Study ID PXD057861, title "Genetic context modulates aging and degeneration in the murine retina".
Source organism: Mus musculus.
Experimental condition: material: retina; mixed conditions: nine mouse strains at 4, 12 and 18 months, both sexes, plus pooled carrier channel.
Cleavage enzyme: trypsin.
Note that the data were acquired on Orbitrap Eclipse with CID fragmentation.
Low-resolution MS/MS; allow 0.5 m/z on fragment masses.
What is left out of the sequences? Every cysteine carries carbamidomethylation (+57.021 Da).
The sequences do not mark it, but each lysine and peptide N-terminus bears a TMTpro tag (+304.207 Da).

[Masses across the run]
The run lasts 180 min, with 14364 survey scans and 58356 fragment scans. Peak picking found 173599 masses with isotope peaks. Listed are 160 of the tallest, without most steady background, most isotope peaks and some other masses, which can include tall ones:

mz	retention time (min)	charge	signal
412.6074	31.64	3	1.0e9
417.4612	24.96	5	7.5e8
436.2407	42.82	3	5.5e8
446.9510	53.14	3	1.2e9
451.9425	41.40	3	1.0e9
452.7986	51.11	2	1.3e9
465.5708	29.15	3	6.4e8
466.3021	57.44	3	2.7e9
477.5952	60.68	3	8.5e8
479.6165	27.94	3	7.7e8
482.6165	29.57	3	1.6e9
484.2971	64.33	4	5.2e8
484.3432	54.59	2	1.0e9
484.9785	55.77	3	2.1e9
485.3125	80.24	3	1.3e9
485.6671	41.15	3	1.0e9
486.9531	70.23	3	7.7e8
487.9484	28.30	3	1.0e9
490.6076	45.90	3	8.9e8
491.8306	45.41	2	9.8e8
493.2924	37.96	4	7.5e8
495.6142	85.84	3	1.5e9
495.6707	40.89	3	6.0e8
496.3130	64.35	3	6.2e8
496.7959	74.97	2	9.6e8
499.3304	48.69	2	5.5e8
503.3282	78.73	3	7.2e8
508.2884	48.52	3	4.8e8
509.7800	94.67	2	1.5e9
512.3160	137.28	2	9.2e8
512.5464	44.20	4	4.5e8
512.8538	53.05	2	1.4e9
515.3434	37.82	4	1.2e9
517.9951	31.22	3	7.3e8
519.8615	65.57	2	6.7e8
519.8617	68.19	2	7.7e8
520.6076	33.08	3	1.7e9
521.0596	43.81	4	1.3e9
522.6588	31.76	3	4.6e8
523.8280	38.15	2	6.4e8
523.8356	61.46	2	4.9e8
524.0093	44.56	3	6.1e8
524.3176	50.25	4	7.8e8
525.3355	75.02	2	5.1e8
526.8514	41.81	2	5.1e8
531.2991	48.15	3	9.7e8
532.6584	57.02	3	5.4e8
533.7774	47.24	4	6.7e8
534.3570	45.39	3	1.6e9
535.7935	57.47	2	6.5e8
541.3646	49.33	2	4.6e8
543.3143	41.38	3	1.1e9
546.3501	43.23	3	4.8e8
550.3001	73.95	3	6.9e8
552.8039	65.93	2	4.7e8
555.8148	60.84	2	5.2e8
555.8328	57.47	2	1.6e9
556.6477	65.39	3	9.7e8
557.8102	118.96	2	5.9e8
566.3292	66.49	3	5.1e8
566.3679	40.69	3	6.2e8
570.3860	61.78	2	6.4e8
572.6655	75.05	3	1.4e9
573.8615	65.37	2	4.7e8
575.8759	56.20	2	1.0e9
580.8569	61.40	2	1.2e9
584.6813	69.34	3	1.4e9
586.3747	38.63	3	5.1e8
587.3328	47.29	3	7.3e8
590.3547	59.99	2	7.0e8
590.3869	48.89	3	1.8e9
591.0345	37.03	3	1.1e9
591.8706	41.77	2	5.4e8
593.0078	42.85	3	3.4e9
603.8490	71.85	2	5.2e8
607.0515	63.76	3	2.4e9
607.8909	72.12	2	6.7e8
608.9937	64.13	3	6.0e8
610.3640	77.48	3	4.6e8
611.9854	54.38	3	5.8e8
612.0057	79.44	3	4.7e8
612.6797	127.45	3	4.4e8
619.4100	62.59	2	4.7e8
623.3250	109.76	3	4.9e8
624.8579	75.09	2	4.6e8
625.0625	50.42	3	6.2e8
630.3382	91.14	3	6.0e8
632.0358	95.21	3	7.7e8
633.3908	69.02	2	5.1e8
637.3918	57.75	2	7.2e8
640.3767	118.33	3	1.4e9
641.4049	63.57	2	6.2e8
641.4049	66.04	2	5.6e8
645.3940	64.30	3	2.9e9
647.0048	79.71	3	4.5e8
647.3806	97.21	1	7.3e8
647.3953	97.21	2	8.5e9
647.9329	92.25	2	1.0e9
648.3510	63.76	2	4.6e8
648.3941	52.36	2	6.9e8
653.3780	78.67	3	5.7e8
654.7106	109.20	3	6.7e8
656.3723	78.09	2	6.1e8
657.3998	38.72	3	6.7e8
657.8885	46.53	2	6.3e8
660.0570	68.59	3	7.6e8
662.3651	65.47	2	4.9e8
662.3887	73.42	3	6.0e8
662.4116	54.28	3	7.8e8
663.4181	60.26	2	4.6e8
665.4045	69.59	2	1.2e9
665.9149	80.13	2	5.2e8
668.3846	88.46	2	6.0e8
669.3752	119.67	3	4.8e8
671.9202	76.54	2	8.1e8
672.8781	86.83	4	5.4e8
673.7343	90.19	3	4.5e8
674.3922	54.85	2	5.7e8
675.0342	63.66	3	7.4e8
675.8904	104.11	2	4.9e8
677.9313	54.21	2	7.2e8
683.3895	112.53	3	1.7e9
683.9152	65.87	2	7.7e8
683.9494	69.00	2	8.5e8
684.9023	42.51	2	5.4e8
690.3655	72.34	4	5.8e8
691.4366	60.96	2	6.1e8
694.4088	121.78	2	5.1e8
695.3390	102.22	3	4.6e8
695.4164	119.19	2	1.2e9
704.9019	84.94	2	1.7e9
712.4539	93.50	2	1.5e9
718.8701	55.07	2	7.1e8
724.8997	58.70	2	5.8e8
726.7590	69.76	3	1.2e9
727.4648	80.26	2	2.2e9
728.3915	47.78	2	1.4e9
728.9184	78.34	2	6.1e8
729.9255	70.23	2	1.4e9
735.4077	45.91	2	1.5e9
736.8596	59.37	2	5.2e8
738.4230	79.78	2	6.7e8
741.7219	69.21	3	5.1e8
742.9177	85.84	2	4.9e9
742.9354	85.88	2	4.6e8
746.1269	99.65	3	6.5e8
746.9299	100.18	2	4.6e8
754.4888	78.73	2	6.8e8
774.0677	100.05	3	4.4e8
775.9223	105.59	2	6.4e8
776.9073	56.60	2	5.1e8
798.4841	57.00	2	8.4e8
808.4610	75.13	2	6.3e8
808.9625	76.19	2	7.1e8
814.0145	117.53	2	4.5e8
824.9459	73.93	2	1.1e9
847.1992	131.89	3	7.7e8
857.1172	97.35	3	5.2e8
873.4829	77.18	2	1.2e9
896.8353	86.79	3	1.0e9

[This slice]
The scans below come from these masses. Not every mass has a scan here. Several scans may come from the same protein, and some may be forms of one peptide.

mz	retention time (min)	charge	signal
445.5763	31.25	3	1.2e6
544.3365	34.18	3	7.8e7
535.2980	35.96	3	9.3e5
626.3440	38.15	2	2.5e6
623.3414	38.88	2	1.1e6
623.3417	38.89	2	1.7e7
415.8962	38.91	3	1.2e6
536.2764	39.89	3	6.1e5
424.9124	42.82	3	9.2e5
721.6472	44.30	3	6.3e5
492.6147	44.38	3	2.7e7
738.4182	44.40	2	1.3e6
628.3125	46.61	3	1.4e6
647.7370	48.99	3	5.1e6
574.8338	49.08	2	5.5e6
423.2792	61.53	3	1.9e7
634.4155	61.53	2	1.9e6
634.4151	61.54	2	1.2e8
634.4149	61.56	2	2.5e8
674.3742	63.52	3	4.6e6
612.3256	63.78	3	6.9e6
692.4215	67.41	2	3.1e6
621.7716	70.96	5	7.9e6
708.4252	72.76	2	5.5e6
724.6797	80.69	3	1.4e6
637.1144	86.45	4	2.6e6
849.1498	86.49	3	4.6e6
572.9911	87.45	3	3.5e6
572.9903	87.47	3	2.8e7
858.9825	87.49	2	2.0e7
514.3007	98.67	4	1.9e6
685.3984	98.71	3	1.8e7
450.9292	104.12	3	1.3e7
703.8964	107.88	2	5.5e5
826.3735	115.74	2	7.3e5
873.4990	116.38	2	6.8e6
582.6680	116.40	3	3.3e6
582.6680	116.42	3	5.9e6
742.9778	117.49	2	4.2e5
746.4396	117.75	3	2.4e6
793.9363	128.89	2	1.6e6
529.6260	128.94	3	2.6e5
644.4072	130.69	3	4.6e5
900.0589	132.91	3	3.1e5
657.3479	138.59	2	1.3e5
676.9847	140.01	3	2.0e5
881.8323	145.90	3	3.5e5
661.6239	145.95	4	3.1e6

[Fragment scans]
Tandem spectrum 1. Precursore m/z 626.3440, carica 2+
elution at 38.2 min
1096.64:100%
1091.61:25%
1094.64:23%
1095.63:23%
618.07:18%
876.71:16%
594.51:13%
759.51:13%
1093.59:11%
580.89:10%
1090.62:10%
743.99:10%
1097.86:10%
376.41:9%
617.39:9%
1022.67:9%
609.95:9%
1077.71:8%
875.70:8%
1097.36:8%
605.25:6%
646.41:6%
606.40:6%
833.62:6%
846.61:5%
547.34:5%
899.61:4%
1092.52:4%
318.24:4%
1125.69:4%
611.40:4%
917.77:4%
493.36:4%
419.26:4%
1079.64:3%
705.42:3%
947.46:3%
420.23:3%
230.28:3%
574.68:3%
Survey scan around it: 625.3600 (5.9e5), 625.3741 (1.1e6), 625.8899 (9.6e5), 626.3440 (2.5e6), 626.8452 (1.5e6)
Fragment matches:
m/z 493.36: y4
m/z 705.42: y6
m/z 833.62: y7
m/z 419.26: b1
m/z 547.34: b2
m/z 646.41: b3
m/z 759.51: b4
m/z 846.61: b5
m/z 917.77: b6
m/z 1077.71: b7
m/z 318.24: y2-NH3
m/z 899.61: b6-H2O
m/z 617.39: precursor-H2O++
Peptide: NQVISACR (confidence 0.99)

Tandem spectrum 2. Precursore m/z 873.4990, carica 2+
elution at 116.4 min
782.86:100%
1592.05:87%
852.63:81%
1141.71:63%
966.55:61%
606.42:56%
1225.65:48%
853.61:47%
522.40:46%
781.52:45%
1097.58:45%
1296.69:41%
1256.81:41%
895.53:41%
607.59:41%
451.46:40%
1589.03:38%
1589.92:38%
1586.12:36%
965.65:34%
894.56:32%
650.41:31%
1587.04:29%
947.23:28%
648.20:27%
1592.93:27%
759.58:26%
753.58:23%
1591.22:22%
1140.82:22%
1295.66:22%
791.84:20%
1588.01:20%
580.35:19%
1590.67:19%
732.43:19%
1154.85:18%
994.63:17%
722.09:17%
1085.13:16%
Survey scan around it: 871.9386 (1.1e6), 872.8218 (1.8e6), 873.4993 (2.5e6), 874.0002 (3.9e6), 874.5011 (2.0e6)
Fragment matches:
m/z 451.46: y1
m/z 522.40: y2
m/z 650.41: y3
m/z 781.52: y4
m/z 894.56: y5
m/z 1140.82: y7
m/z 606.42: b2
m/z 753.58: b3
m/z 852.63: b4
m/z 965.65: b5
m/z 1295.66: b8
m/z 853.61: b4 isotope
Peptide: WDFVIMQAK (confidence 0.99)

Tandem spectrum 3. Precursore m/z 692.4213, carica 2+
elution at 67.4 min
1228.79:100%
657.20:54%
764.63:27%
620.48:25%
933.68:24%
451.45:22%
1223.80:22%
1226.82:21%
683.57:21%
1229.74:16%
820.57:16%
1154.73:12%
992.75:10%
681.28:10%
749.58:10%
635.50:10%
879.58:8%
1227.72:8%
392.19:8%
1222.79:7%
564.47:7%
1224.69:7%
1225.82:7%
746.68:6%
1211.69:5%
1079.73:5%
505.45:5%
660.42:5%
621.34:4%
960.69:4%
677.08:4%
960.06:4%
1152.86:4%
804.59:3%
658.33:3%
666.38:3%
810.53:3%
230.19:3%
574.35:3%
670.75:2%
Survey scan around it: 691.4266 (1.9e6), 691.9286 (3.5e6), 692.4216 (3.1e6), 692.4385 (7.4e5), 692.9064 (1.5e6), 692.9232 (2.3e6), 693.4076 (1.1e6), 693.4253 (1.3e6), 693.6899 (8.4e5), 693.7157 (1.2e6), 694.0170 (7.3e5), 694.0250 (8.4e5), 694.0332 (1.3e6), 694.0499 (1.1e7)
Fragment matches:
m/z 451.45: y1
m/z 564.47: y2
m/z 635.50: y3
m/z 764.63: y4
m/z 879.58: y5
m/z 992.75: y6
m/z 392.19: b1
m/z 505.45: b2
m/z 620.48: b3
m/z 749.58: b4
m/z 820.57: b5
m/z 933.68: b6
m/z 746.68: y4-H2O
m/z 683.57: precursor-H2O++
m/z 621.34: b3 isotope
Peptide: SLDEALK (confidence 0.50); SLDEAIK (confidence 0.50)
The sequence fits with Ile and with Leu.

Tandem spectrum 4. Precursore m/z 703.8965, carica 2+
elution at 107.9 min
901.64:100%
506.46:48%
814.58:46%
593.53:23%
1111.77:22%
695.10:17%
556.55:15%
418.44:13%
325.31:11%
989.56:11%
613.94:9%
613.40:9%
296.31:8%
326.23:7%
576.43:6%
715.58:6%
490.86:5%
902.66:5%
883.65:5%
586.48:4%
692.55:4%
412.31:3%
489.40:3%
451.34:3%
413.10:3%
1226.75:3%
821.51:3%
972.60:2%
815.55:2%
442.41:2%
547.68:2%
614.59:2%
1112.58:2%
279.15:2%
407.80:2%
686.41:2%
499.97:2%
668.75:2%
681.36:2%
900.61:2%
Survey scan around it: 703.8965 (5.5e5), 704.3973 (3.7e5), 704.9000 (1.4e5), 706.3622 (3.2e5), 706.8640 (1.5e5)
Fragment matches:
m/z 296.31: y2
m/z 506.46: y4
m/z 593.53: y5
m/z 692.55: y6
m/z 821.51: y7
m/z 989.56: y9
m/z 418.44: b1
m/z 586.48: b3
m/z 715.58: b4
m/z 814.58: b5
m/z 901.64: b6
m/z 1111.77: b8
m/z 489.40: y4-NH3
m/z 576.43: y5-NH3
m/z 972.60: y9-NH3
m/z 883.65: b6-H2O
m/z 695.10: precursor-H2O++
m/z 815.55: b5 isotope
m/z 902.66: b6 isotope
m/z 1112.58: b8 isotope
Peptide: LPAEVSPINY (confidence 0.99)

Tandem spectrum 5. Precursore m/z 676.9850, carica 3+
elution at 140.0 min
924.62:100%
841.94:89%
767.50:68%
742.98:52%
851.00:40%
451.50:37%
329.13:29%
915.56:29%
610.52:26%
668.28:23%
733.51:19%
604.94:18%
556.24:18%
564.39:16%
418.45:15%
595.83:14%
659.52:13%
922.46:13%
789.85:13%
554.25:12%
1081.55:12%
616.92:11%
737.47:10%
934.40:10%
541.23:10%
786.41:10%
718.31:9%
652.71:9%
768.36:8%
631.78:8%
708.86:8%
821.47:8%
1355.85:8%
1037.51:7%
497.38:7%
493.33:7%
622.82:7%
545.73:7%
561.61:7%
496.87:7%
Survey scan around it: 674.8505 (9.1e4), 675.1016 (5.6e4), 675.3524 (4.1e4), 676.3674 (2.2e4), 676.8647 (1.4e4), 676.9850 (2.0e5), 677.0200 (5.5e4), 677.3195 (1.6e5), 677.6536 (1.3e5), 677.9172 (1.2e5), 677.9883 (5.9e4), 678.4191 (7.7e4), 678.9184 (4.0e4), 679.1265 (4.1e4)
Fragment matches:
m/z 329.13: y2
m/z 821.47: y6
m/z 922.46: y7
m/z 1037.51: y8
m/z 418.45: b1
m/z 652.71: b3
m/z 767.50: b4
m/z 496.87: b6++
m/z 554.25: b7++
m/z 604.94: b8++
m/z 1355.85: b9
m/z 742.98: b10++
m/z 786.41: b11++
m/z 851.00: b12++
m/z 924.62: b13++
m/z 622.82: y10-H2O++
m/z 595.83: b8-H2O++
m/z 841.94: b12-H2O++
m/z 915.56: b13-H2O++
m/z 768.36: b4 isotope
Peptide: ISFDPQDTFESEFY (confidence 0.90)

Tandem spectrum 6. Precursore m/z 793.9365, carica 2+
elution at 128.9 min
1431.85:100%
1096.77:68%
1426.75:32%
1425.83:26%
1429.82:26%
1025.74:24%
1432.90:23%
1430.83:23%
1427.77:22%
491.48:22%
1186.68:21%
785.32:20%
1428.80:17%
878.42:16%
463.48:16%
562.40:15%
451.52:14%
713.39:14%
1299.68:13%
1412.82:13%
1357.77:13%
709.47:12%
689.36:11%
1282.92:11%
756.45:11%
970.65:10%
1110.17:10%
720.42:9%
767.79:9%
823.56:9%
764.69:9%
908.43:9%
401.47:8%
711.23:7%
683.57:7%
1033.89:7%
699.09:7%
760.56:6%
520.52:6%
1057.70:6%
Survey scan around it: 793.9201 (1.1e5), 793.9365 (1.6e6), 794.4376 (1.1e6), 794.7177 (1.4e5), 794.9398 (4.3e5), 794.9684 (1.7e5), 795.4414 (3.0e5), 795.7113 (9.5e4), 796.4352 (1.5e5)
Fragment matches:
m/z 401.47: y3
m/z 764.69: y6
m/z 878.42: y7
m/z 1025.74: y8
m/z 1096.77: y9
m/z 491.48: b1
m/z 562.40: b2
m/z 709.47: b3
m/z 823.56: b4
m/z 970.65: b5
m/z 1057.70: b6
m/z 1186.68: b7
m/z 1299.68: b8
m/z 1412.82: b9
m/z 463.48: a1
m/z 785.32: precursor-H2O++
Peptide: WAFNFSELIR (confidence 0.99)

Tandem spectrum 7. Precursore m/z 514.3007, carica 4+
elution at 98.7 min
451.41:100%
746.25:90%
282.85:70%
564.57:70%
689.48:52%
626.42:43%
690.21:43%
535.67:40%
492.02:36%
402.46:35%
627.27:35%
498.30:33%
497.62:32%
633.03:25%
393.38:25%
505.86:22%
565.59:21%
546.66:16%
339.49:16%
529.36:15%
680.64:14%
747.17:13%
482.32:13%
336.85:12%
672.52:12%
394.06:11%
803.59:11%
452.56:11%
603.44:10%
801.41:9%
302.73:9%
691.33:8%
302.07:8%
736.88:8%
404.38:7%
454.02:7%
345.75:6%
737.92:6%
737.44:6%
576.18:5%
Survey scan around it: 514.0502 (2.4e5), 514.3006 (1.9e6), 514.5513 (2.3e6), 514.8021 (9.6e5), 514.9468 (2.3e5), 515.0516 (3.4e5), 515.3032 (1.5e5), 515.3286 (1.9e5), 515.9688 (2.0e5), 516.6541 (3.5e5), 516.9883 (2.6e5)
Fragment matches:
m/z 451.41: y1
m/z 564.57: y2
m/z 282.85: y2++
m/z 339.49: y3++
m/z 546.66: y7++
m/z 626.42: y8++
m/z 404.38: b1
m/z 603.44: b3
m/z 803.59: b5
m/z 482.32: b6++
m/z 633.03: b9++
m/z 689.48: b10++
m/z 746.25: b11++
m/z 672.52: b4-H2O
m/z 680.64: b10-H2O++
m/z 736.88: b11-H2O++
m/z 452.56: y1 isotope
m/z 565.59: y2 isotope
Peptide: VAQSLCGEDLIIK (confidence 0.99)

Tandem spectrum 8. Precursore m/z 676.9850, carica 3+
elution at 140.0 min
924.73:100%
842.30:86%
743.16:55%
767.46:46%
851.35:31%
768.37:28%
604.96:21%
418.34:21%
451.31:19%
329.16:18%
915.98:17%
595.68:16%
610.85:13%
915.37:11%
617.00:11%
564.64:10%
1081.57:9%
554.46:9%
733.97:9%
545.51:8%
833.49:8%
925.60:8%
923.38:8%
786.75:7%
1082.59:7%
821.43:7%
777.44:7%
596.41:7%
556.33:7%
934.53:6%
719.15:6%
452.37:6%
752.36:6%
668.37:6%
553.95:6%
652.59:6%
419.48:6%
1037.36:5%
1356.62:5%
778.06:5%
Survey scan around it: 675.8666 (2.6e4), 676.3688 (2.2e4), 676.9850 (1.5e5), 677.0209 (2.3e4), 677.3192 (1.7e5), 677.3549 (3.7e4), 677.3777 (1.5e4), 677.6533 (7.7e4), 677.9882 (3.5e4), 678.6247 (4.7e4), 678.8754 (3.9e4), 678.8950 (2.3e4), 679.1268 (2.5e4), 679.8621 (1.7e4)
Same precursor as scan 5 and at about the same time. Recurring here: that scan's b8++, b10++, b11++, b12++, b13++, y2, y6 and y8.
Fragment matches:
m/z 329.16: y2
m/z 821.43: y6
m/z 1037.36: y8
m/z 418.34: b1
m/z 652.59: b3
m/z 767.46: b4
m/z 554.46: b7++
m/z 604.96: b8++
m/z 743.16: b10++
m/z 786.75: b11++
m/z 851.35: b12++
m/z 924.73: b13++
m/z 733.97: b10-H2O++
m/z 777.44: b11-H2O++
m/z 842.30: b12-H2O++
m/z 915.37: b13-H2O++
m/z 545.51: b7-H2O++ or y4
m/z 419.48: b1 isotope
m/z 768.37: b4 isotope
Peptide: ISFDPQDTFESEFY (confidence 0.90)

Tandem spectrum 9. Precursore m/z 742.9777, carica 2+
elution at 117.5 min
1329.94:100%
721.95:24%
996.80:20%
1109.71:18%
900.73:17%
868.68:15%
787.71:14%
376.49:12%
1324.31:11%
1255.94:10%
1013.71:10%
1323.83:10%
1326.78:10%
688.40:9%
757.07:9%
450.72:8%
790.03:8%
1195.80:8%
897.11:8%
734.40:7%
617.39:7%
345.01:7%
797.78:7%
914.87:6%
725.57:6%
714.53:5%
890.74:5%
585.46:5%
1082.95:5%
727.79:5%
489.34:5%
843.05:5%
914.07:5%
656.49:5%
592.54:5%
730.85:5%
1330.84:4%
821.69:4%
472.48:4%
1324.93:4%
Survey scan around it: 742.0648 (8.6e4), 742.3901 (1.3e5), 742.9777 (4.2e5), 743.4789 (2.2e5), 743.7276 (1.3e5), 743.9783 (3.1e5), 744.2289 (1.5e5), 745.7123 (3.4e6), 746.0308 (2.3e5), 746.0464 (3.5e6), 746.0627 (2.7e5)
Fragment matches:
m/z 472.48: y4
m/z 585.46: y5
m/z 797.78: y7
m/z 868.68: y8
m/z 1109.71: y10
m/z 376.49: b1
m/z 489.34: b2
m/z 617.39: b3
m/z 688.40: b4
m/z 787.71: b5
m/z 900.73: b6
m/z 1013.71: b7
m/z 1082.95: b8-H2O
m/z 1195.80: b9-H2O
m/z 996.80: y9 or b7-NH3
Peptide: ALQAVILSLPR (confidence 0.99)

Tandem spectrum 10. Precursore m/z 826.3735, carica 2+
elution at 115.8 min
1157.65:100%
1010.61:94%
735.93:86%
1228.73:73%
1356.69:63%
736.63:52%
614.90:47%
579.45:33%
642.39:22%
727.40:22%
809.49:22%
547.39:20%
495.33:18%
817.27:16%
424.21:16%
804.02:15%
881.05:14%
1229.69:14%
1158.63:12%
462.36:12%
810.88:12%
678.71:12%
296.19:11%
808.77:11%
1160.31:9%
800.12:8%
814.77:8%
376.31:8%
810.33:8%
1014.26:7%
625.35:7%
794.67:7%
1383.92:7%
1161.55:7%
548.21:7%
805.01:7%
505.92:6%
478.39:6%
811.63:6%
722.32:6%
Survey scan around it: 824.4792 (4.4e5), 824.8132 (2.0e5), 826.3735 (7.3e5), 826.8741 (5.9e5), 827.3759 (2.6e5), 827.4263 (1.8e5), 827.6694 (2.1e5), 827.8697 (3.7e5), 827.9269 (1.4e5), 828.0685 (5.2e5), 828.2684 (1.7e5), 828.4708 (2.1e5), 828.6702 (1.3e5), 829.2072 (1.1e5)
Fragment matches:
m/z 296.19: y2
m/z 424.21: y3
m/z 495.33: y4
m/z 642.39: y5
m/z 376.31: b1
m/z 1010.61: b6
m/z 1157.65: b7
m/z 1228.73: b8
m/z 1356.69: b9
m/z 478.39: y4-NH3
m/z 625.35: y5-NH3
m/z 817.27: precursor-H2O++
m/z 1158.63: b7 isotope
m/z 1229.69: b8 isotope
Peptide: AMDSDWFAQNY (confidence 0.99)

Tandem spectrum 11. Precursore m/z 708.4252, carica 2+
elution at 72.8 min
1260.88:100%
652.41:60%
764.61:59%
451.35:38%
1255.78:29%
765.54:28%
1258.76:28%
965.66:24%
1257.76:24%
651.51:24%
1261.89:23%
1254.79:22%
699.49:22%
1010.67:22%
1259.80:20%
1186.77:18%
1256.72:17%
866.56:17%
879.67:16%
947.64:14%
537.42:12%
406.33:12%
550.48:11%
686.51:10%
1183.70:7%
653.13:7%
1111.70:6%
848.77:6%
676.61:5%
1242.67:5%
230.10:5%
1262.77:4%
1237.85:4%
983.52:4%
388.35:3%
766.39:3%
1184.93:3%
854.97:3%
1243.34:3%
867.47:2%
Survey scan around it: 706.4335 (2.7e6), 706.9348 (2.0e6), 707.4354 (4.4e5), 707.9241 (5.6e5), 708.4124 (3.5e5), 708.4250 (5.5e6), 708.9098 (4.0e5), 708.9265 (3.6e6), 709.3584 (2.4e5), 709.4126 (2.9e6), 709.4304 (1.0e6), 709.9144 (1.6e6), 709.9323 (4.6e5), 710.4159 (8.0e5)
Fragment matches:
m/z 451.35: y1
m/z 550.48: y2
m/z 651.51: y3
m/z 764.61: y4
m/z 879.67: y5
m/z 1010.67: y6
m/z 406.33: b1
m/z 537.42: b2
m/z 652.41: b3
m/z 765.54: b4
m/z 866.56: b5
m/z 965.66: b6
m/z 947.64: b6-H2O
m/z 699.49: precursor-H2O++
m/z 766.39: b4 isotope
m/z 867.47: b5 isotope
Peptide: TMDITVK (confidence 0.99)

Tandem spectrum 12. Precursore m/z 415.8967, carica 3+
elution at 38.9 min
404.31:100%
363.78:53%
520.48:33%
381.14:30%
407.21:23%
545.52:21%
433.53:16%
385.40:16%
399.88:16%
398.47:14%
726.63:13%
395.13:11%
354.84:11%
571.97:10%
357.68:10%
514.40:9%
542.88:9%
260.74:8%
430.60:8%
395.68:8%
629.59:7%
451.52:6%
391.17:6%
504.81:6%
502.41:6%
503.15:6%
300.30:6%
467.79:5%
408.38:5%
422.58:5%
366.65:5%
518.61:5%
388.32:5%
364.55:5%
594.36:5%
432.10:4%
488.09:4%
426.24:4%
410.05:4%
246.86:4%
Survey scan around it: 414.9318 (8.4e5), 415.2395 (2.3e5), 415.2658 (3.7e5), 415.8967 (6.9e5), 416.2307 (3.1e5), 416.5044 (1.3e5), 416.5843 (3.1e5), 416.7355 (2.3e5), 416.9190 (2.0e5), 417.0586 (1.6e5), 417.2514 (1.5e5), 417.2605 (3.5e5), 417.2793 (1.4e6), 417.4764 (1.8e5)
Fragment matches:
m/z 385.40: y3
m/z 514.40: y4
m/z 629.59: y5
m/z 726.63: y6
m/z 363.78: y6++
m/z 407.21: y7++
m/z 433.53: b1
m/z 520.48: b2
m/z 354.84: y6-H2O++
m/z 398.47: y7-H2O++
m/z 502.41: b2-H2O
Peptide: QSPDEPLR (confidence 0.99)

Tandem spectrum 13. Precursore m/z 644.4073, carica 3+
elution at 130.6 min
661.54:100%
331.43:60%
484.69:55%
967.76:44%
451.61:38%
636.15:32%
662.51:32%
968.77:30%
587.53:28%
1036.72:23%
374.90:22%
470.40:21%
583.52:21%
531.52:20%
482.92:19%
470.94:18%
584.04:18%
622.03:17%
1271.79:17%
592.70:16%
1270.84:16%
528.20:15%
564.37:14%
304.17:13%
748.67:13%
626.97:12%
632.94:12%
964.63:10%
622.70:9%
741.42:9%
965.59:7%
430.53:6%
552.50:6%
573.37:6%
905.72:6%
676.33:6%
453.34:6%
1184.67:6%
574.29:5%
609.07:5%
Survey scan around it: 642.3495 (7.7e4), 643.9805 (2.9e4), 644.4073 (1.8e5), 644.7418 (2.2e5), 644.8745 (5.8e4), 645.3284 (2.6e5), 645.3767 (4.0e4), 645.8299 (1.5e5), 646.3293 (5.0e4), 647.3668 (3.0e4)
Fragment matches:
m/z 451.61: y1
m/z 564.37: y2
m/z 661.54: y3
m/z 331.43: y3++
m/z 748.67: y4
m/z 374.90: y4++
m/z 964.63: y6
m/z 482.92: y6++
m/z 531.52: b2
m/z 967.76: b6
m/z 484.69: b6++
m/z 528.20: b7++
m/z 592.70: b8++
m/z 1270.84: b9
m/z 636.15: b9++
m/z 1036.72: b7-H2O
m/z 583.52: b8-H2O++
m/z 626.97: b9-H2O++
m/z 741.42: b11++ or b4
m/z 662.51: y3 isotope
m/z 965.59: y6 isotope
m/z 968.77: b6 isotope
Peptide: IILD(-h2o)LISESPIK (confidence 0.85); another sequence or form (confidence 0.15)

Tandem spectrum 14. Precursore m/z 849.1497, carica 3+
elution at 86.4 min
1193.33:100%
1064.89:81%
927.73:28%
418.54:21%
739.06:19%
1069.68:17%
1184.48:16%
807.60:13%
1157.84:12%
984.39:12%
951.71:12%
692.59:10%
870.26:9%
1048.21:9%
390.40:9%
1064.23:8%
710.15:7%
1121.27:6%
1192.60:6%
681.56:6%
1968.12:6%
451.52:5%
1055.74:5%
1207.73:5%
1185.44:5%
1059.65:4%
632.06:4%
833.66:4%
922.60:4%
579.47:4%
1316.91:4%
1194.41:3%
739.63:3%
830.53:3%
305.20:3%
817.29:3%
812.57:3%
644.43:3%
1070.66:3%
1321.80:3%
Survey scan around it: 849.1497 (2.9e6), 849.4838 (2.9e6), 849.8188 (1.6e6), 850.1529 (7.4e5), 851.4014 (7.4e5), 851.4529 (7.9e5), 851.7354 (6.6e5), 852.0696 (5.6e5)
Fragment matches:
m/z 451.52: y1
m/z 579.47: y2
m/z 692.59: y3
m/z 807.60: y4
m/z 922.60: y5
m/z 1069.68: y6
m/z 1184.48: y7
m/z 951.71: y11++
m/z 1064.89: y13++
m/z 710.15: y13+++
m/z 418.54: b1
m/z 644.43: b3
m/z 830.53: b5
m/z 632.06: b6++
m/z 681.56: b7++
m/z 739.06: b8++
m/z 870.26: b10++
m/z 927.73: b11++
m/z 984.39: b12++
m/z 1048.21: b13++
m/z 1055.74: y13-H2O++
m/z 390.40: a1
m/z 1070.66: y6 isotope
m/z 1185.44: y7 isotope
Peptide: IPEGEKVDFDDIQK (confidence 0.99)

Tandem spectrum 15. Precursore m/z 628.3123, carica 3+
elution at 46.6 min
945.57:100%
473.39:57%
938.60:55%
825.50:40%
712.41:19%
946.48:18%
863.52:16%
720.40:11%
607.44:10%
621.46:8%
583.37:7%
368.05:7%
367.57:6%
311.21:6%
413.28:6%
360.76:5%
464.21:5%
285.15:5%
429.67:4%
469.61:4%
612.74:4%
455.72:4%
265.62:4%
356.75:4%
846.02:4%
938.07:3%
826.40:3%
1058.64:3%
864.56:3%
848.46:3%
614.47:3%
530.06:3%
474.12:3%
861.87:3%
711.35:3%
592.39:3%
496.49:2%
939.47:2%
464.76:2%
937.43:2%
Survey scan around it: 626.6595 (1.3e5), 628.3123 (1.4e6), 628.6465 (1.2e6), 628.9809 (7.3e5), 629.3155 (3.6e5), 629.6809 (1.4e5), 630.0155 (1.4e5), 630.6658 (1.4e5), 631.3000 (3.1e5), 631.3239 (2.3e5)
Fragment matches:
m/z 496.49: y4
m/z 583.37: y5
m/z 720.40: y6
m/z 360.76: y6++
m/z 848.46: y7
m/z 945.57: y8
m/z 473.39: y8++
m/z 1058.64: y9
m/z 530.06: y9++
m/z 712.41: b3
m/z 825.50: b4
m/z 938.60: b5
m/z 846.02: b12-H2O++
m/z 826.40: b4 isotope
m/z 939.47: b5 isotope
m/z 946.48: y8 isotope
Peptide: SCCLIPQHSGTYR (confidence 0.99)

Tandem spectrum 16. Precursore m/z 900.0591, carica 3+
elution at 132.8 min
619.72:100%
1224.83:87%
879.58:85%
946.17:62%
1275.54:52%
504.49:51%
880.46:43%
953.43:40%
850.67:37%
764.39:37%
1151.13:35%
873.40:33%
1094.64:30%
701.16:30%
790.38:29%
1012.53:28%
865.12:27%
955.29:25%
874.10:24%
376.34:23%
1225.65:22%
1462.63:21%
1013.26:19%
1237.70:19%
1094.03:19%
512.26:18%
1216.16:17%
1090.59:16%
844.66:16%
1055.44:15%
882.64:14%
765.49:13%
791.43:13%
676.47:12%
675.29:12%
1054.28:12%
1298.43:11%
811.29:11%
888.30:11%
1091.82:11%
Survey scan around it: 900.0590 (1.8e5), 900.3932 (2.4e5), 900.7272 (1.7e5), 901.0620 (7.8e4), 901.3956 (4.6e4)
Fragment matches:
m/z 512.26: y5
m/z 675.29: y6
m/z 790.38: y7
m/z 953.43: y8
m/z 1298.43: y11
m/z 376.34: b1
m/z 504.49: b2
m/z 764.39: b4
m/z 879.58: b5
m/z 1090.59: b7
m/z 1237.70: b8
m/z 701.16: b9++
m/z 873.40: b12++
m/z 955.29: b13++
m/z 1012.53: b14++
m/z 1094.03: b15++
m/z 1151.13: b17++
m/z 1224.83: b18++
m/z 1275.54: b19++
m/z 946.17: b13-H2O++
m/z 765.49: b4 isotope
m/z 791.43: y7 isotope
m/z 880.46: b5 isotope
Peptide: AQPYDPNFYDETYDYGGFTM (confidence 0.99)

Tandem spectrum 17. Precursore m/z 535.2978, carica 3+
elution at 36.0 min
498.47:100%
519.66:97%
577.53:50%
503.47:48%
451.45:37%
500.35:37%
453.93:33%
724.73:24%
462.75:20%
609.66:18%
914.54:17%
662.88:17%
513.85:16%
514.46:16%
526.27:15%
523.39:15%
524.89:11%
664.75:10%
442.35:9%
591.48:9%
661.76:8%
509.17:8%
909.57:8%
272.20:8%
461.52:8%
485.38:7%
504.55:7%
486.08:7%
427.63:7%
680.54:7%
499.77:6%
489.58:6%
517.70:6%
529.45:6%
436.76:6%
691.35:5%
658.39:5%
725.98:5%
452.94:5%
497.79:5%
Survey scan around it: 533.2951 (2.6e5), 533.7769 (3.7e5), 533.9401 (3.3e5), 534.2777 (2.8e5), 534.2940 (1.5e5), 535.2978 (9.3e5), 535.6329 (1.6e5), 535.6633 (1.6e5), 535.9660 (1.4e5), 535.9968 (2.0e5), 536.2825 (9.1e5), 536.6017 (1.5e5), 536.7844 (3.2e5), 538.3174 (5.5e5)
Fragment matches:
m/z 451.45: y1
m/z 609.66: y3
m/z 680.54: y4
m/z 909.57: y7
m/z 519.66: y8++
m/z 462.75: b7++
m/z 498.47: b8++
m/z 577.53: b10++
m/z 591.48: y3-H2O
m/z 461.52: b2-H2O
m/z 453.93: b7-H2O++
m/z 489.58: b8-H2O++
m/z 524.89: b9-H2O++
m/z 529.45: precursor-H2O+++
Peptide: SSSEASAAASK (confidence 0.99)

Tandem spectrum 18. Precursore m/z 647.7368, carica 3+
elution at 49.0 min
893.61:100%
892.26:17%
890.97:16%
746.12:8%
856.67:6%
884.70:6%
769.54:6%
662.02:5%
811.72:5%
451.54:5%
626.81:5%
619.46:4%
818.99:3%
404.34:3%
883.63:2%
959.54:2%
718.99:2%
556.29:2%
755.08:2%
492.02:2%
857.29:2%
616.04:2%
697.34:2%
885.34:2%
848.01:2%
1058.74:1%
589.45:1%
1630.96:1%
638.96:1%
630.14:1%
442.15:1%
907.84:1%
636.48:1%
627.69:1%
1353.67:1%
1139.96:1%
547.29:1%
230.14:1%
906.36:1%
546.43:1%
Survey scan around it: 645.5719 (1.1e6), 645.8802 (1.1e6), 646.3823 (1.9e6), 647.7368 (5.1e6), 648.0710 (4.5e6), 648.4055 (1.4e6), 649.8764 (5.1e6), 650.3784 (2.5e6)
Fragment matches:
m/z 451.54: y1
m/z 883.63: y2
m/z 556.29: y4++
m/z 662.02: y6++
m/z 718.99: y7++
m/z 769.54: y8++
m/z 404.34: b1
m/z 619.46: b3
m/z 959.54: b6
m/z 746.12: b8++
Peptide: VTNPNEVKK (confidence 0.90)

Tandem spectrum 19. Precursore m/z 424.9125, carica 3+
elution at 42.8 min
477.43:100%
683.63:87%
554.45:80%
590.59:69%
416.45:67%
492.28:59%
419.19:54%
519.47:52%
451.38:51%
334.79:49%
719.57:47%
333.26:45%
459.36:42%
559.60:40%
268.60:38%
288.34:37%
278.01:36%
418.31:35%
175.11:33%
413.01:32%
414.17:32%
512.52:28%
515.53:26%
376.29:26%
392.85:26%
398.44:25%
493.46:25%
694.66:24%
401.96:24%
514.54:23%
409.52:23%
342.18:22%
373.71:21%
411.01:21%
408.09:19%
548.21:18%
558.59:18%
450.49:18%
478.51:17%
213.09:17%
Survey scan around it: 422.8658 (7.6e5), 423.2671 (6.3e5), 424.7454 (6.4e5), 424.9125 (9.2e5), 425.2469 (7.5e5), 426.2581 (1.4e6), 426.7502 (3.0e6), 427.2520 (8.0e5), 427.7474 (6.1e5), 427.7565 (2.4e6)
Fragment matches:
m/z 175.11: y1
m/z 288.34: y2
m/z 554.45: y4
m/z 278.01: y4++
m/z 683.63: y5
m/z 342.18: y5++
m/z 376.29: b1
m/z 477.43: b2
m/z 590.59: b3
m/z 719.57: b4
m/z 419.19: precursor-H2O+++
m/z 478.51: b2 isotope
Peptide: ATLEEHLR (confidence 0.99)

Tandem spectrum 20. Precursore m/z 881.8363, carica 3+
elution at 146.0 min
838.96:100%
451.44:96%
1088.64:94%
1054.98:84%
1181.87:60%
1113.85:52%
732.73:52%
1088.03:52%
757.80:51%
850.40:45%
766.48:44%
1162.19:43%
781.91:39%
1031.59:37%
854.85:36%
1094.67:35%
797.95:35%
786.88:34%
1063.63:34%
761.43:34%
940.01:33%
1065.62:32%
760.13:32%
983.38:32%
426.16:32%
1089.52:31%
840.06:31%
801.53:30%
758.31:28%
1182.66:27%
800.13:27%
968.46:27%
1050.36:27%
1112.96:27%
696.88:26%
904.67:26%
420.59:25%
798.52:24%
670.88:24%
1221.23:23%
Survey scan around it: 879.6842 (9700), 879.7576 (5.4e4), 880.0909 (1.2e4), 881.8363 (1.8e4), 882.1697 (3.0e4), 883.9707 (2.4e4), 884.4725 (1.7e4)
Fragment matches:
m/z 451.44: y1
m/z 766.48: y4
m/z 968.46: y6
m/z 1065.62: b7
m/z 781.91: b12++
m/z 838.96: b13++
m/z 940.01: b15++
m/z 1031.59: b17-H2O++
m/z 732.73: y11++ or b11++
Peptide: QLFSALTDPSVVIMADSLK (confidence 0.90)

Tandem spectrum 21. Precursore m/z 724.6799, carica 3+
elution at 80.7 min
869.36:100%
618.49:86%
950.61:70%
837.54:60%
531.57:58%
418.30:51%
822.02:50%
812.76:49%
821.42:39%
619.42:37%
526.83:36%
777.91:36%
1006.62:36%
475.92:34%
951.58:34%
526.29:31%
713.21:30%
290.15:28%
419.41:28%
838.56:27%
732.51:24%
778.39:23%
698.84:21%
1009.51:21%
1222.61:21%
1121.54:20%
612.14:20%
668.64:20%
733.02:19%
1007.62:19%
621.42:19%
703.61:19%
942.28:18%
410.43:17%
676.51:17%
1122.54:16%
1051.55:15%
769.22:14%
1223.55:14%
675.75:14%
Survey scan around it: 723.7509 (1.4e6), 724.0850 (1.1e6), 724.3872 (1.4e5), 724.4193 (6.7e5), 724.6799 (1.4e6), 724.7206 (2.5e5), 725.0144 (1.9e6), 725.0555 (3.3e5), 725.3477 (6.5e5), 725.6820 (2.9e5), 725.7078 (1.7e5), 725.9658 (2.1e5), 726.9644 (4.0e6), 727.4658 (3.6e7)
Fragment matches:
m/z 290.15: y2
m/z 418.30: y3
m/z 531.57: y4
m/z 618.49: y5
m/z 1006.62: y8
m/z 1121.54: y9
m/z 1222.61: y10
m/z 612.14: y10++
m/z 668.64: y11++
m/z 733.02: y12++
m/z 621.42: b3
m/z 837.54: b5
m/z 950.61: b6
m/z 1051.55: b7
m/z 777.91: b11++
m/z 821.42: b12++
m/z 942.28: b14++
m/z 769.22: b11-H2O++
m/z 812.76: b12-H2O++
m/z 619.42: y5 isotope
m/z 838.56: b5 isotope
m/z 951.58: b6 isotope
m/z 1007.62: y8 isotope
m/z 1122.54: y9 isotope
m/z 1223.55: y10 isotope
Peptide: GQMSEITDDCLSLQDR (confidence 0.99)

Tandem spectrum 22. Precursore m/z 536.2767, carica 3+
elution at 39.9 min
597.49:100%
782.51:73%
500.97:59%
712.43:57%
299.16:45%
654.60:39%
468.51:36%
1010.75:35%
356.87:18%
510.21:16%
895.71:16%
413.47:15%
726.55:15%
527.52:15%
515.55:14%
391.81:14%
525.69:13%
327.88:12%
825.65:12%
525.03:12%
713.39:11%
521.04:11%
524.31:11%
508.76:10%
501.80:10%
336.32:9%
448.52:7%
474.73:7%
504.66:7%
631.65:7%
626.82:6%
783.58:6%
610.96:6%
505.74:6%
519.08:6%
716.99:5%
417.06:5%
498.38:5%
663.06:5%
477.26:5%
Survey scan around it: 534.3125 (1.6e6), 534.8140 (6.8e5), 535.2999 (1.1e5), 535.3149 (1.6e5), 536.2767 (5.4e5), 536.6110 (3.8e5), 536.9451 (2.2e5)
Fragment matches:
m/z 413.47: y3
m/z 597.49: y5
m/z 299.16: y5++
m/z 712.43: y6
m/z 356.87: y6++
m/z 825.65: y7
m/z 468.51: b1
m/z 654.60: b3
m/z 327.88: b3++
m/z 782.51: b4
m/z 895.71: b5
m/z 448.52: b5++
m/z 1010.75: b6
m/z 716.99: b10++
m/z 713.39: y6 isotope
m/z 783.58: b4 isotope
Peptide: YGEQIDPSTHR (confidence 0.99)

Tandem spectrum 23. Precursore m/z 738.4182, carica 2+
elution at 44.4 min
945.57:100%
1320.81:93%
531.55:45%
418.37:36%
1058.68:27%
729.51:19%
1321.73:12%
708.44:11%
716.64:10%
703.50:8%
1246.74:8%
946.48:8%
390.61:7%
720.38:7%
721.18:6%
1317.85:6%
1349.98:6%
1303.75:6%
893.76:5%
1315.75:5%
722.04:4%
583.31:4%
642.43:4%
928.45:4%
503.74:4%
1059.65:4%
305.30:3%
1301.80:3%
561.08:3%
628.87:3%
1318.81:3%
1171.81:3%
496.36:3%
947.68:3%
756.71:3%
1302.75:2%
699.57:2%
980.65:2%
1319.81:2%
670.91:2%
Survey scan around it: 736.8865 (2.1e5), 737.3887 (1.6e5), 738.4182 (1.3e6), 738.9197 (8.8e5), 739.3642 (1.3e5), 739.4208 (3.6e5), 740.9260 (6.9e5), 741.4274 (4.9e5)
Relative to scan 15, the neutral mass is about 407.09 Da lighter. Recurring here: that scan's y4, y5, y6, y8 and y9. Moved by the same mass: that scan's b4 to 418.37 (b1 here), b5 to 531.55 (b2 here).
Fragment matches:
m/z 496.36: y4
m/z 583.31: y5
m/z 720.38: y6
m/z 945.57: y8
m/z 1058.68: y9
m/z 418.37: b1
m/z 531.55: b2
m/z 756.71: b4
m/z 893.76: b5
m/z 980.65: b6
m/z 1301.80: b9
m/z 703.50: y6-NH3
m/z 928.45: y8-NH3
m/z 729.51: precursor-H2O++
m/z 946.48: y8 isotope
m/z 1059.65: y9 isotope
m/z 1302.75: b9 isotope
Peptide: LIPQHSGTYR (confidence 0.99)

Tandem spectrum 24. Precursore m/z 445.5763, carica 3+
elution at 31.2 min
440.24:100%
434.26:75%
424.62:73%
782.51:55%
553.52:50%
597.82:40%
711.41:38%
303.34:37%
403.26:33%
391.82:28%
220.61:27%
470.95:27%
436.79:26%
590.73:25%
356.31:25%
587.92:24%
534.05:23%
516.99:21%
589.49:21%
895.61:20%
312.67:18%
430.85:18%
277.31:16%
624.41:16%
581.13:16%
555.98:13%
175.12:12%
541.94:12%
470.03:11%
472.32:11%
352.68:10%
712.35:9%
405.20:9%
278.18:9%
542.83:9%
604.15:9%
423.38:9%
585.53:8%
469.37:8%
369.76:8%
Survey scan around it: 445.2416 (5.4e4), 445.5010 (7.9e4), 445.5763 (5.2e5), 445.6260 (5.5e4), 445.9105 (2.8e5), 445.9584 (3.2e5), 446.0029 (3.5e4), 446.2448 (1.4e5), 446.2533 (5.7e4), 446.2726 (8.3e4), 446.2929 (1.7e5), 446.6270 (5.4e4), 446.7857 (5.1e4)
Fragment matches:
m/z 175.12: y1
m/z 303.34: y2
m/z 440.24: y3
m/z 553.52: y4
m/z 277.31: y4++
m/z 624.41: y5
m/z 312.67: y5++
m/z 369.76: y6++
m/z 434.26: b1
m/z 711.41: b3
m/z 782.51: b4
m/z 391.82: b4++
m/z 895.61: b5
m/z 516.99: b6++
m/z 581.13: b7++
m/z 423.38: y3-NH3
m/z 712.35: b3 isotope
Peptide: EYNALHQR (confidence 0.99)

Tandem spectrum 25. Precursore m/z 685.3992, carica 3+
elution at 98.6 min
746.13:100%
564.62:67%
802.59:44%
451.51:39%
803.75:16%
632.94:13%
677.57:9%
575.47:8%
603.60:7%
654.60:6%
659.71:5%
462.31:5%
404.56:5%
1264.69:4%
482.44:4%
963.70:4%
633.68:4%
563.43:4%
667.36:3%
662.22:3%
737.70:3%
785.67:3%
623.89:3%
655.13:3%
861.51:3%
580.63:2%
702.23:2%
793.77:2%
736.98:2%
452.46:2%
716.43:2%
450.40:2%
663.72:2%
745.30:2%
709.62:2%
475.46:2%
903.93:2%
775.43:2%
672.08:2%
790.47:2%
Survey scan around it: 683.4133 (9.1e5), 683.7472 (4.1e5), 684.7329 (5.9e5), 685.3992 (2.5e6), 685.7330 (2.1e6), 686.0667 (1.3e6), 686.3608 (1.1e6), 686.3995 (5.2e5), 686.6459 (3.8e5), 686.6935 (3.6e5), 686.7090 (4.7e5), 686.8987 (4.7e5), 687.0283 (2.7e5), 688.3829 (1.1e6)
The same neutral mass as scan 7, in a different charge state and at about the same time. The peaks in common include that scan's b1, b3, b6++, b9++, b11++, y1 and y2.
Fragment matches:
m/z 451.51: y1
m/z 564.62: y2
m/z 677.57: y3
m/z 404.56: b1
m/z 475.46: b2
m/z 603.60: b3
m/z 963.70: b6
m/z 482.44: b6++
m/z 1264.69: b9
m/z 632.94: b9++
m/z 746.13: b11++
m/z 802.59: b12++
m/z 659.71: y3-H2O
m/z 785.67: b5-H2O
m/z 793.77: b12-H2O++
m/z 452.46: y1 isotope
Peptide: VAQSLCGEDLIIK (confidence 0.99)

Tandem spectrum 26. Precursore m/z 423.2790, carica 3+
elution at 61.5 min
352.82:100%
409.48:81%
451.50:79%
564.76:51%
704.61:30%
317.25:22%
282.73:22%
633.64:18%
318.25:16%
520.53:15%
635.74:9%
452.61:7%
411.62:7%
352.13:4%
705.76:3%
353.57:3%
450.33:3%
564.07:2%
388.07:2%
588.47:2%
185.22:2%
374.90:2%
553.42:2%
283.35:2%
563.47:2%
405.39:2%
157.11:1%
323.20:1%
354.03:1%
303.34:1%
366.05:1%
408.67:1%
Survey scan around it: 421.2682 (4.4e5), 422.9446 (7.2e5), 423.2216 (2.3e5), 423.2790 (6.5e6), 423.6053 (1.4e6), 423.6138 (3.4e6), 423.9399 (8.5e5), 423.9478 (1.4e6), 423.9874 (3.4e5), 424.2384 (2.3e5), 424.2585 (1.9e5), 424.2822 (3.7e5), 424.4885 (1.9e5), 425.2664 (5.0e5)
Fragment matches:
m/z 451.50: y1
m/z 564.76: y2
m/z 635.74: y3
m/z 633.64: b4
m/z 317.25: b4++
m/z 704.61: b5
m/z 352.82: b5++
m/z 409.48: b6++
m/z 452.61: y1 isotope
m/z 705.76: b5 isotope
Peptide: TLGGALK (confidence 0.95)

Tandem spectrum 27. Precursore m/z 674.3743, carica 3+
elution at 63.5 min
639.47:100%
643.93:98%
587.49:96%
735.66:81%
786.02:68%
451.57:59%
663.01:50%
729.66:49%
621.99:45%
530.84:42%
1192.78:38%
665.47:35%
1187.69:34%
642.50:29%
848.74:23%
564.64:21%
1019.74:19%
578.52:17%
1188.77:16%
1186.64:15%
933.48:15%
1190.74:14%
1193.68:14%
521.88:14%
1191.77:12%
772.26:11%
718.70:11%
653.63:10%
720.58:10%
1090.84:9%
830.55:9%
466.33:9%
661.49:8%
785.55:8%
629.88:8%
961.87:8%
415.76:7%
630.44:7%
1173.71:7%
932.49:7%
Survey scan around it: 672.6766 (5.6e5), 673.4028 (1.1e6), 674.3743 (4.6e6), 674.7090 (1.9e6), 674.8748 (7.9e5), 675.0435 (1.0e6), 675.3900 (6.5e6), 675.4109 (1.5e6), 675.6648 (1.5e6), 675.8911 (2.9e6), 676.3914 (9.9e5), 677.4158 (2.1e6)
Fragment matches:
m/z 451.57: y1
m/z 564.64: y2
m/z 735.66: y4
m/z 848.74: y5
m/z 961.87: y6
m/z 1090.84: y7
m/z 830.55: b4
m/z 415.76: b4++
m/z 466.33: b5++
m/z 530.84: b6++
m/z 1173.71: b7
m/z 587.49: b7++
m/z 643.93: b8++
m/z 729.66: b10++
m/z 786.02: b11++
m/z 661.49: y3-NH3
m/z 718.70: y4-NH3
m/z 521.88: b6-H2O++
m/z 578.52: b7-H2O++
m/z 720.58: b10-H2O++
Peptide: CNNHTELLGNLK (confidence 0.99)

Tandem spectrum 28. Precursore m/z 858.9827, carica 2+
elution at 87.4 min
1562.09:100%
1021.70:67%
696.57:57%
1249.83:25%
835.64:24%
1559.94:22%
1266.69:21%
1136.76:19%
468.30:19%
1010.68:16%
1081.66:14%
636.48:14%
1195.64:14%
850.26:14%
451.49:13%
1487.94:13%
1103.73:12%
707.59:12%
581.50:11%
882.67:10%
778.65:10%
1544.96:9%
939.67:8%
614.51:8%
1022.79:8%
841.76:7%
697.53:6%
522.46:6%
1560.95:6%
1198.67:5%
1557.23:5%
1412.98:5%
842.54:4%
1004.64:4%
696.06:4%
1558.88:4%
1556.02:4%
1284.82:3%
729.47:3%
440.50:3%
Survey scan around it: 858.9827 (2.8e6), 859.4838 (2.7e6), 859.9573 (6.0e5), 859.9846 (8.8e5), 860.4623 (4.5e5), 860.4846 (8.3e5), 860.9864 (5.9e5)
Fragment matches:
m/z 451.49: y1
m/z 522.46: y2
m/z 636.48: y3
m/z 707.59: y4
m/z 778.65: y5
m/z 835.64: y6
m/z 1021.70: y7
m/z 1136.76: y8
m/z 1249.83: y9
m/z 468.30: b1
m/z 581.50: b2
m/z 696.57: b3
m/z 882.67: b4
m/z 939.67: b5
m/z 1010.68: b6
m/z 1081.66: b7
m/z 1195.64: b8
m/z 1266.69: b9
m/z 1004.64: y7-NH3
m/z 440.50: a1
m/z 850.26: precursor-H2O++
m/z 697.53: b3 isotope
m/z 1022.79: y7 isotope
Peptide: YLDWGAANAK (confidence 0.99)

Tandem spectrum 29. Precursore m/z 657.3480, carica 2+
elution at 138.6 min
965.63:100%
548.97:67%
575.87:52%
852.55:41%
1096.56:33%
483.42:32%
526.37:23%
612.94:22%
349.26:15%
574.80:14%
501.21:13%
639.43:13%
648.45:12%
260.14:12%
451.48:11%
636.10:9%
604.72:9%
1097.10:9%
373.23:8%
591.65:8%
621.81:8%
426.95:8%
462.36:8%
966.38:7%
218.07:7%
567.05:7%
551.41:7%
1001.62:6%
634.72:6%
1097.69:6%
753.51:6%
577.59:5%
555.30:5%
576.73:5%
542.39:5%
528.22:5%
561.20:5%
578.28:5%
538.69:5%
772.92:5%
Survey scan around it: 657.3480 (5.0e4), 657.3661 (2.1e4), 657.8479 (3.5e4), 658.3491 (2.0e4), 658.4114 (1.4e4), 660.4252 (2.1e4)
Compared with scan 2, this peptide measures about 432.30 Da lighter. Shared peaks include that scan's b3, b4 and b5. Moved by the same mass: that scan's y3 to 218.07 (y2 here), y4 to 349.26 (y3 here), y5 to 462.36 (y4 here).
Fragment matches:
m/z 218.07: y2
m/z 349.26: y3
m/z 462.36: y4
m/z 753.51: b3
m/z 852.55: b4
m/z 965.63: b5
m/z 1096.56: b6
m/z 578.28: a2
m/z 648.45: precursor-H2O++
Peptide: WDFVIMQA (confidence 0.98)

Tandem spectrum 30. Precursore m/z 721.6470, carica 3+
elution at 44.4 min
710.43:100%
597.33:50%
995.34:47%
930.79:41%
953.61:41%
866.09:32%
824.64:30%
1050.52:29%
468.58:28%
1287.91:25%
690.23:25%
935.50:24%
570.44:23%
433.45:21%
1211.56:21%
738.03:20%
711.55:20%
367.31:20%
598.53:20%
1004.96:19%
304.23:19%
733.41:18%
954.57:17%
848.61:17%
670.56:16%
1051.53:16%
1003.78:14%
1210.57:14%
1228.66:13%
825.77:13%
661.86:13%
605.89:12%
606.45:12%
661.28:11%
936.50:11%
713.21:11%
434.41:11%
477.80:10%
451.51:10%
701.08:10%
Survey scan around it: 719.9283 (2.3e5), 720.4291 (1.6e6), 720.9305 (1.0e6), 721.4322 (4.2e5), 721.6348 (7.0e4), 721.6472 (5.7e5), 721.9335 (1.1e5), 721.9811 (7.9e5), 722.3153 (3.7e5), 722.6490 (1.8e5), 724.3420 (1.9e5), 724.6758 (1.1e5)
Fragment matches:
m/z 304.23: y2
m/z 433.45: y3
m/z 570.44: y4
m/z 733.41: y5
m/z 367.31: y5++
m/z 848.61: y6
m/z 935.50: y7
m/z 468.58: y7++
m/z 1050.52: y8
m/z 1210.57: y9
m/z 670.56: y10++
m/z 597.33: b2
m/z 710.43: b3
m/z 824.64: b4
m/z 953.61: b5
m/z 1228.66: b7
m/z 930.79: b12++
m/z 995.34: b13++
m/z 605.89: y9++ or b7-H2O++
m/z 711.55: b3 isotope
m/z 825.77: b4 isotope
m/z 936.50: y7 isotope
m/z 954.57: b5 isotope
m/z 1051.53: y8 isotope
Peptide: EYINECDSDYHEER (confidence 0.99)

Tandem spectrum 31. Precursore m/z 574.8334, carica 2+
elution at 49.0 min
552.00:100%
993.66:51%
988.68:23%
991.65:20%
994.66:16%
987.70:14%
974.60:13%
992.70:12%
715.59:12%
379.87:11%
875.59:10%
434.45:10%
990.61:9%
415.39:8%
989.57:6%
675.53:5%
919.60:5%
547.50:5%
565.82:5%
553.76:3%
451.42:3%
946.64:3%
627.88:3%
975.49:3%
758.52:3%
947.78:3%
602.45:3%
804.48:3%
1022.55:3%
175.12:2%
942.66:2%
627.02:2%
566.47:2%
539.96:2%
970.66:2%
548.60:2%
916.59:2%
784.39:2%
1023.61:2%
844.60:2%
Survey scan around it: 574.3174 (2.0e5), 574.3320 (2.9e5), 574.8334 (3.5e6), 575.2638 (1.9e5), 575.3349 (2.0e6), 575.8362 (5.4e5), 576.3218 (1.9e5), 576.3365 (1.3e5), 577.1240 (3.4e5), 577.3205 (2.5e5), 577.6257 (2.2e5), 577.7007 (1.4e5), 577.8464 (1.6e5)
Fragment matches:
m/z 175.12: y1
m/z 602.45: y5
m/z 715.59: y6
m/z 434.45: b1
m/z 547.50: b2
m/z 675.53: b3
m/z 804.48: b4
m/z 875.59: b5
m/z 974.60: b6
m/z 946.64: a6
m/z 548.60: b2 isotope
m/z 975.49: b6 isotope
Peptide: ELQEAVR (confidence 0.85); another sequence or form (confidence 0.15)

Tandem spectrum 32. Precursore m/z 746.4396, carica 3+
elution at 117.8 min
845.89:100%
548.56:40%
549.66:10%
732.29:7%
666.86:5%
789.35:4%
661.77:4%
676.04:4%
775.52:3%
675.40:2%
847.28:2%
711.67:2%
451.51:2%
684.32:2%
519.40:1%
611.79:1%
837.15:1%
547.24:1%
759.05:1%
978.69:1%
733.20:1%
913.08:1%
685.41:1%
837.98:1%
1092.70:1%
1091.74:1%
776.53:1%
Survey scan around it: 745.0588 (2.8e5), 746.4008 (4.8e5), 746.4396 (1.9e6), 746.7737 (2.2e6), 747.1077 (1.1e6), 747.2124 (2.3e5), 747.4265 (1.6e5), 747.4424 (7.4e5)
Fragment matches:
m/z 548.56: y2
m/z 661.77: y3
m/z 775.52: y4
m/z 675.40: b9++
m/z 732.29: b10++
m/z 789.35: b11++
m/z 845.89: b12++
m/z 549.66: y2 isotope
m/z 776.53: y4 isotope
Peptide: TLFPSQIEELNLPK (confidence 0.99)

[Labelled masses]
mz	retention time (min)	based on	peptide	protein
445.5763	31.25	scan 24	EYNALHQR	Spag9 (or a close relative)
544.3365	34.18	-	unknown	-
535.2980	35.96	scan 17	SSSEASAAASK	Iqsec3
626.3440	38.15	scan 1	NQVISACR	Bbs2
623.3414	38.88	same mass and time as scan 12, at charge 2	QSPDEPLR	Tardbp
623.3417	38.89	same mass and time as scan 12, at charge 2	QSPDEPLR	Tardbp
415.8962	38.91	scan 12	QSPDEPLR	Tardbp
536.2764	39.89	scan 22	YGEQIDPSTHR	Cnpy2
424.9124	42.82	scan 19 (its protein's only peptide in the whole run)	ATLEEHLR	Cep170 (rests on one peptide)
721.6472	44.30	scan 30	EYINECDSDYHEER	Usp9x
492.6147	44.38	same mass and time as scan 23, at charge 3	LIPQHSGTYR	Crygb
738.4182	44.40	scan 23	LIPQHSGTYR	Crygb
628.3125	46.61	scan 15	SCCLIPQHSGTYR	Crygb
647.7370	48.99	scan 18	VTNPNEVKK	Rgs9
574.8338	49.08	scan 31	ELQEAVR	Spag9 (or a close relative)
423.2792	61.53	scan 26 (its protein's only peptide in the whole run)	TLGGALK	Pgghg (rests on one peptide)
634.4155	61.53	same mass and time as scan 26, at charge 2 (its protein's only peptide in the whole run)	TLGGALK	Pgghg (rests on one peptide)
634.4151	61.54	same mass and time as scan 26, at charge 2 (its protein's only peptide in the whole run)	TLGGALK	Pgghg (rests on one peptide)
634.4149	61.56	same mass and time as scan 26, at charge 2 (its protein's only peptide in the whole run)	TLGGALK	Pgghg (rests on one peptide)
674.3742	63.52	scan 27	CNNHTELLGNLK	Bbs2
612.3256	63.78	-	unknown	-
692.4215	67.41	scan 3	SLDEALK (I or L uncertain)	Usp9x (or a close relative)
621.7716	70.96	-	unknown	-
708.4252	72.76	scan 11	TMDITVK	Rgs9
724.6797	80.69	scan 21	GQMSEITDDCLSLQDR	Crygb
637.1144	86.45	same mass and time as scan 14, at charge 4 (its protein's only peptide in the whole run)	IPEGEKVDFDDIQK	Tnnt3 (rests on one peptide)
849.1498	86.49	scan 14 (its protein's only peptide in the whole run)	IPEGEKVDFDDIQK	Tnnt3 (rests on one peptide)
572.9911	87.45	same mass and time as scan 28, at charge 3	YLDWGAANAK	Crygb
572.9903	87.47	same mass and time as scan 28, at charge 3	YLDWGAANAK	Crygb
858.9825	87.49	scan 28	YLDWGAANAK	Crygb
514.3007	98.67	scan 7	VAQSLCGEDLIIK	Tardbp
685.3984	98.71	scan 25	VAQSLCGEDLIIK	Tardbp
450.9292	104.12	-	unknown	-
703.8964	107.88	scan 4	LPAEVSPINY	Npepps
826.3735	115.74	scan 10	AMDSDWFAQNY	Hadhb
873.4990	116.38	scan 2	WDFVIMQAK	Rgs9
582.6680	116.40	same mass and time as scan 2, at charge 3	WDFVIMQAK	Rgs9
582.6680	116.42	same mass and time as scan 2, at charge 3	WDFVIMQAK	Rgs9
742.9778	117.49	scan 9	ALQAVILSLPR	Iqsec3
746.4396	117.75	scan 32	TLFPSQIEELNLPK	Serpina3k
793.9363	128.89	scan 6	WAFNFSELIR	Rgs9
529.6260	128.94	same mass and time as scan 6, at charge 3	WAFNFSELIR	Rgs9
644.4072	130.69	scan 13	IILD(-h2o)LISESPIK	Hnrnpk
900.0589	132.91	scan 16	AQPYDPNFYDETYDYGGFTM	Hnrnpk
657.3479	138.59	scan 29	WDFVIMQA	Rgs9
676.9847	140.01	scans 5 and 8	ISFDPQDTFESEFY	Serpina3k (or a close relative)
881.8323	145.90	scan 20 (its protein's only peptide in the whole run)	QLFSALTDPSVVIMADSLK	Osbpl5 (rests on one peptide)
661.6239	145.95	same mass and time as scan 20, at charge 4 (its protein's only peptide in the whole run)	QLFSALTDPSVVIMADSLK	Osbpl5 (rests on one peptide)

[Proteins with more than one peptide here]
- Scans 1 and 27: 2 peptides of BBSome complex member BBS2 (Bbs2, Q9CWF6). These scans cover residues 662-673 and 692-699 of its 721 residues.
- Scans 2, 6, 11, 18 and 29: 5 peptides of Regulator of G-protein signaling 9 (Rgs9, O54828). These scans cover residues 155-163, 208-216, 296-305 and 369-375 of its 675 residues.
- Scans 3 and 30: 2 peptides of Ubiquitin carboxyl-terminal hydrolase 9X (Usp9x, P70398). These scans cover residues 859-872 and 1696-1702 of its 2559 residues. 1 of the peptides could also come from a close relative.
- Scans 5, 8 and 32: 2 peptides of Serine protease inhibitor A3K (Serpina3k, P07759). These scans cover residues 218-231 and 301-314 of its 418 residues. 1 of the peptides could also come from a close relative.
- Scans 7, 12 and 25: 2 peptides of TAR DNA-binding protein 43 (Tardbp, Q921F2). These scans cover residues 182-189 and 239-251 of its 414 residues.
- Scans 9 and 17: 2 peptides of IQ motif and SEC7 domain-containing protein 3 (Iqsec3, Q3TES0). These scans cover residues 613-623 and 625-635 of its 1195 residues.
- Scans 13 and 16: 2 peptides of Heterogeneous nuclear ribonucleoprotein K (Hnrnpk, P61979). These scans cover residues 208-219 and 222-241 of its 463 residues.
- Scans 15, 21, 23 and 28: 4 peptides of Gamma-crystallin B (Crygb, P04344). These scans cover residues 78-90, 101-116 and 155-164 of its 175 residues.
- Scans 24 and 31: 2 peptides of C-Jun-amino-terminal kinase-interacting protein 4 (Spag9, Q58A65). These scans cover residues 155-162 and 524-530 of its 1321 residues. Each could also come from a close relative.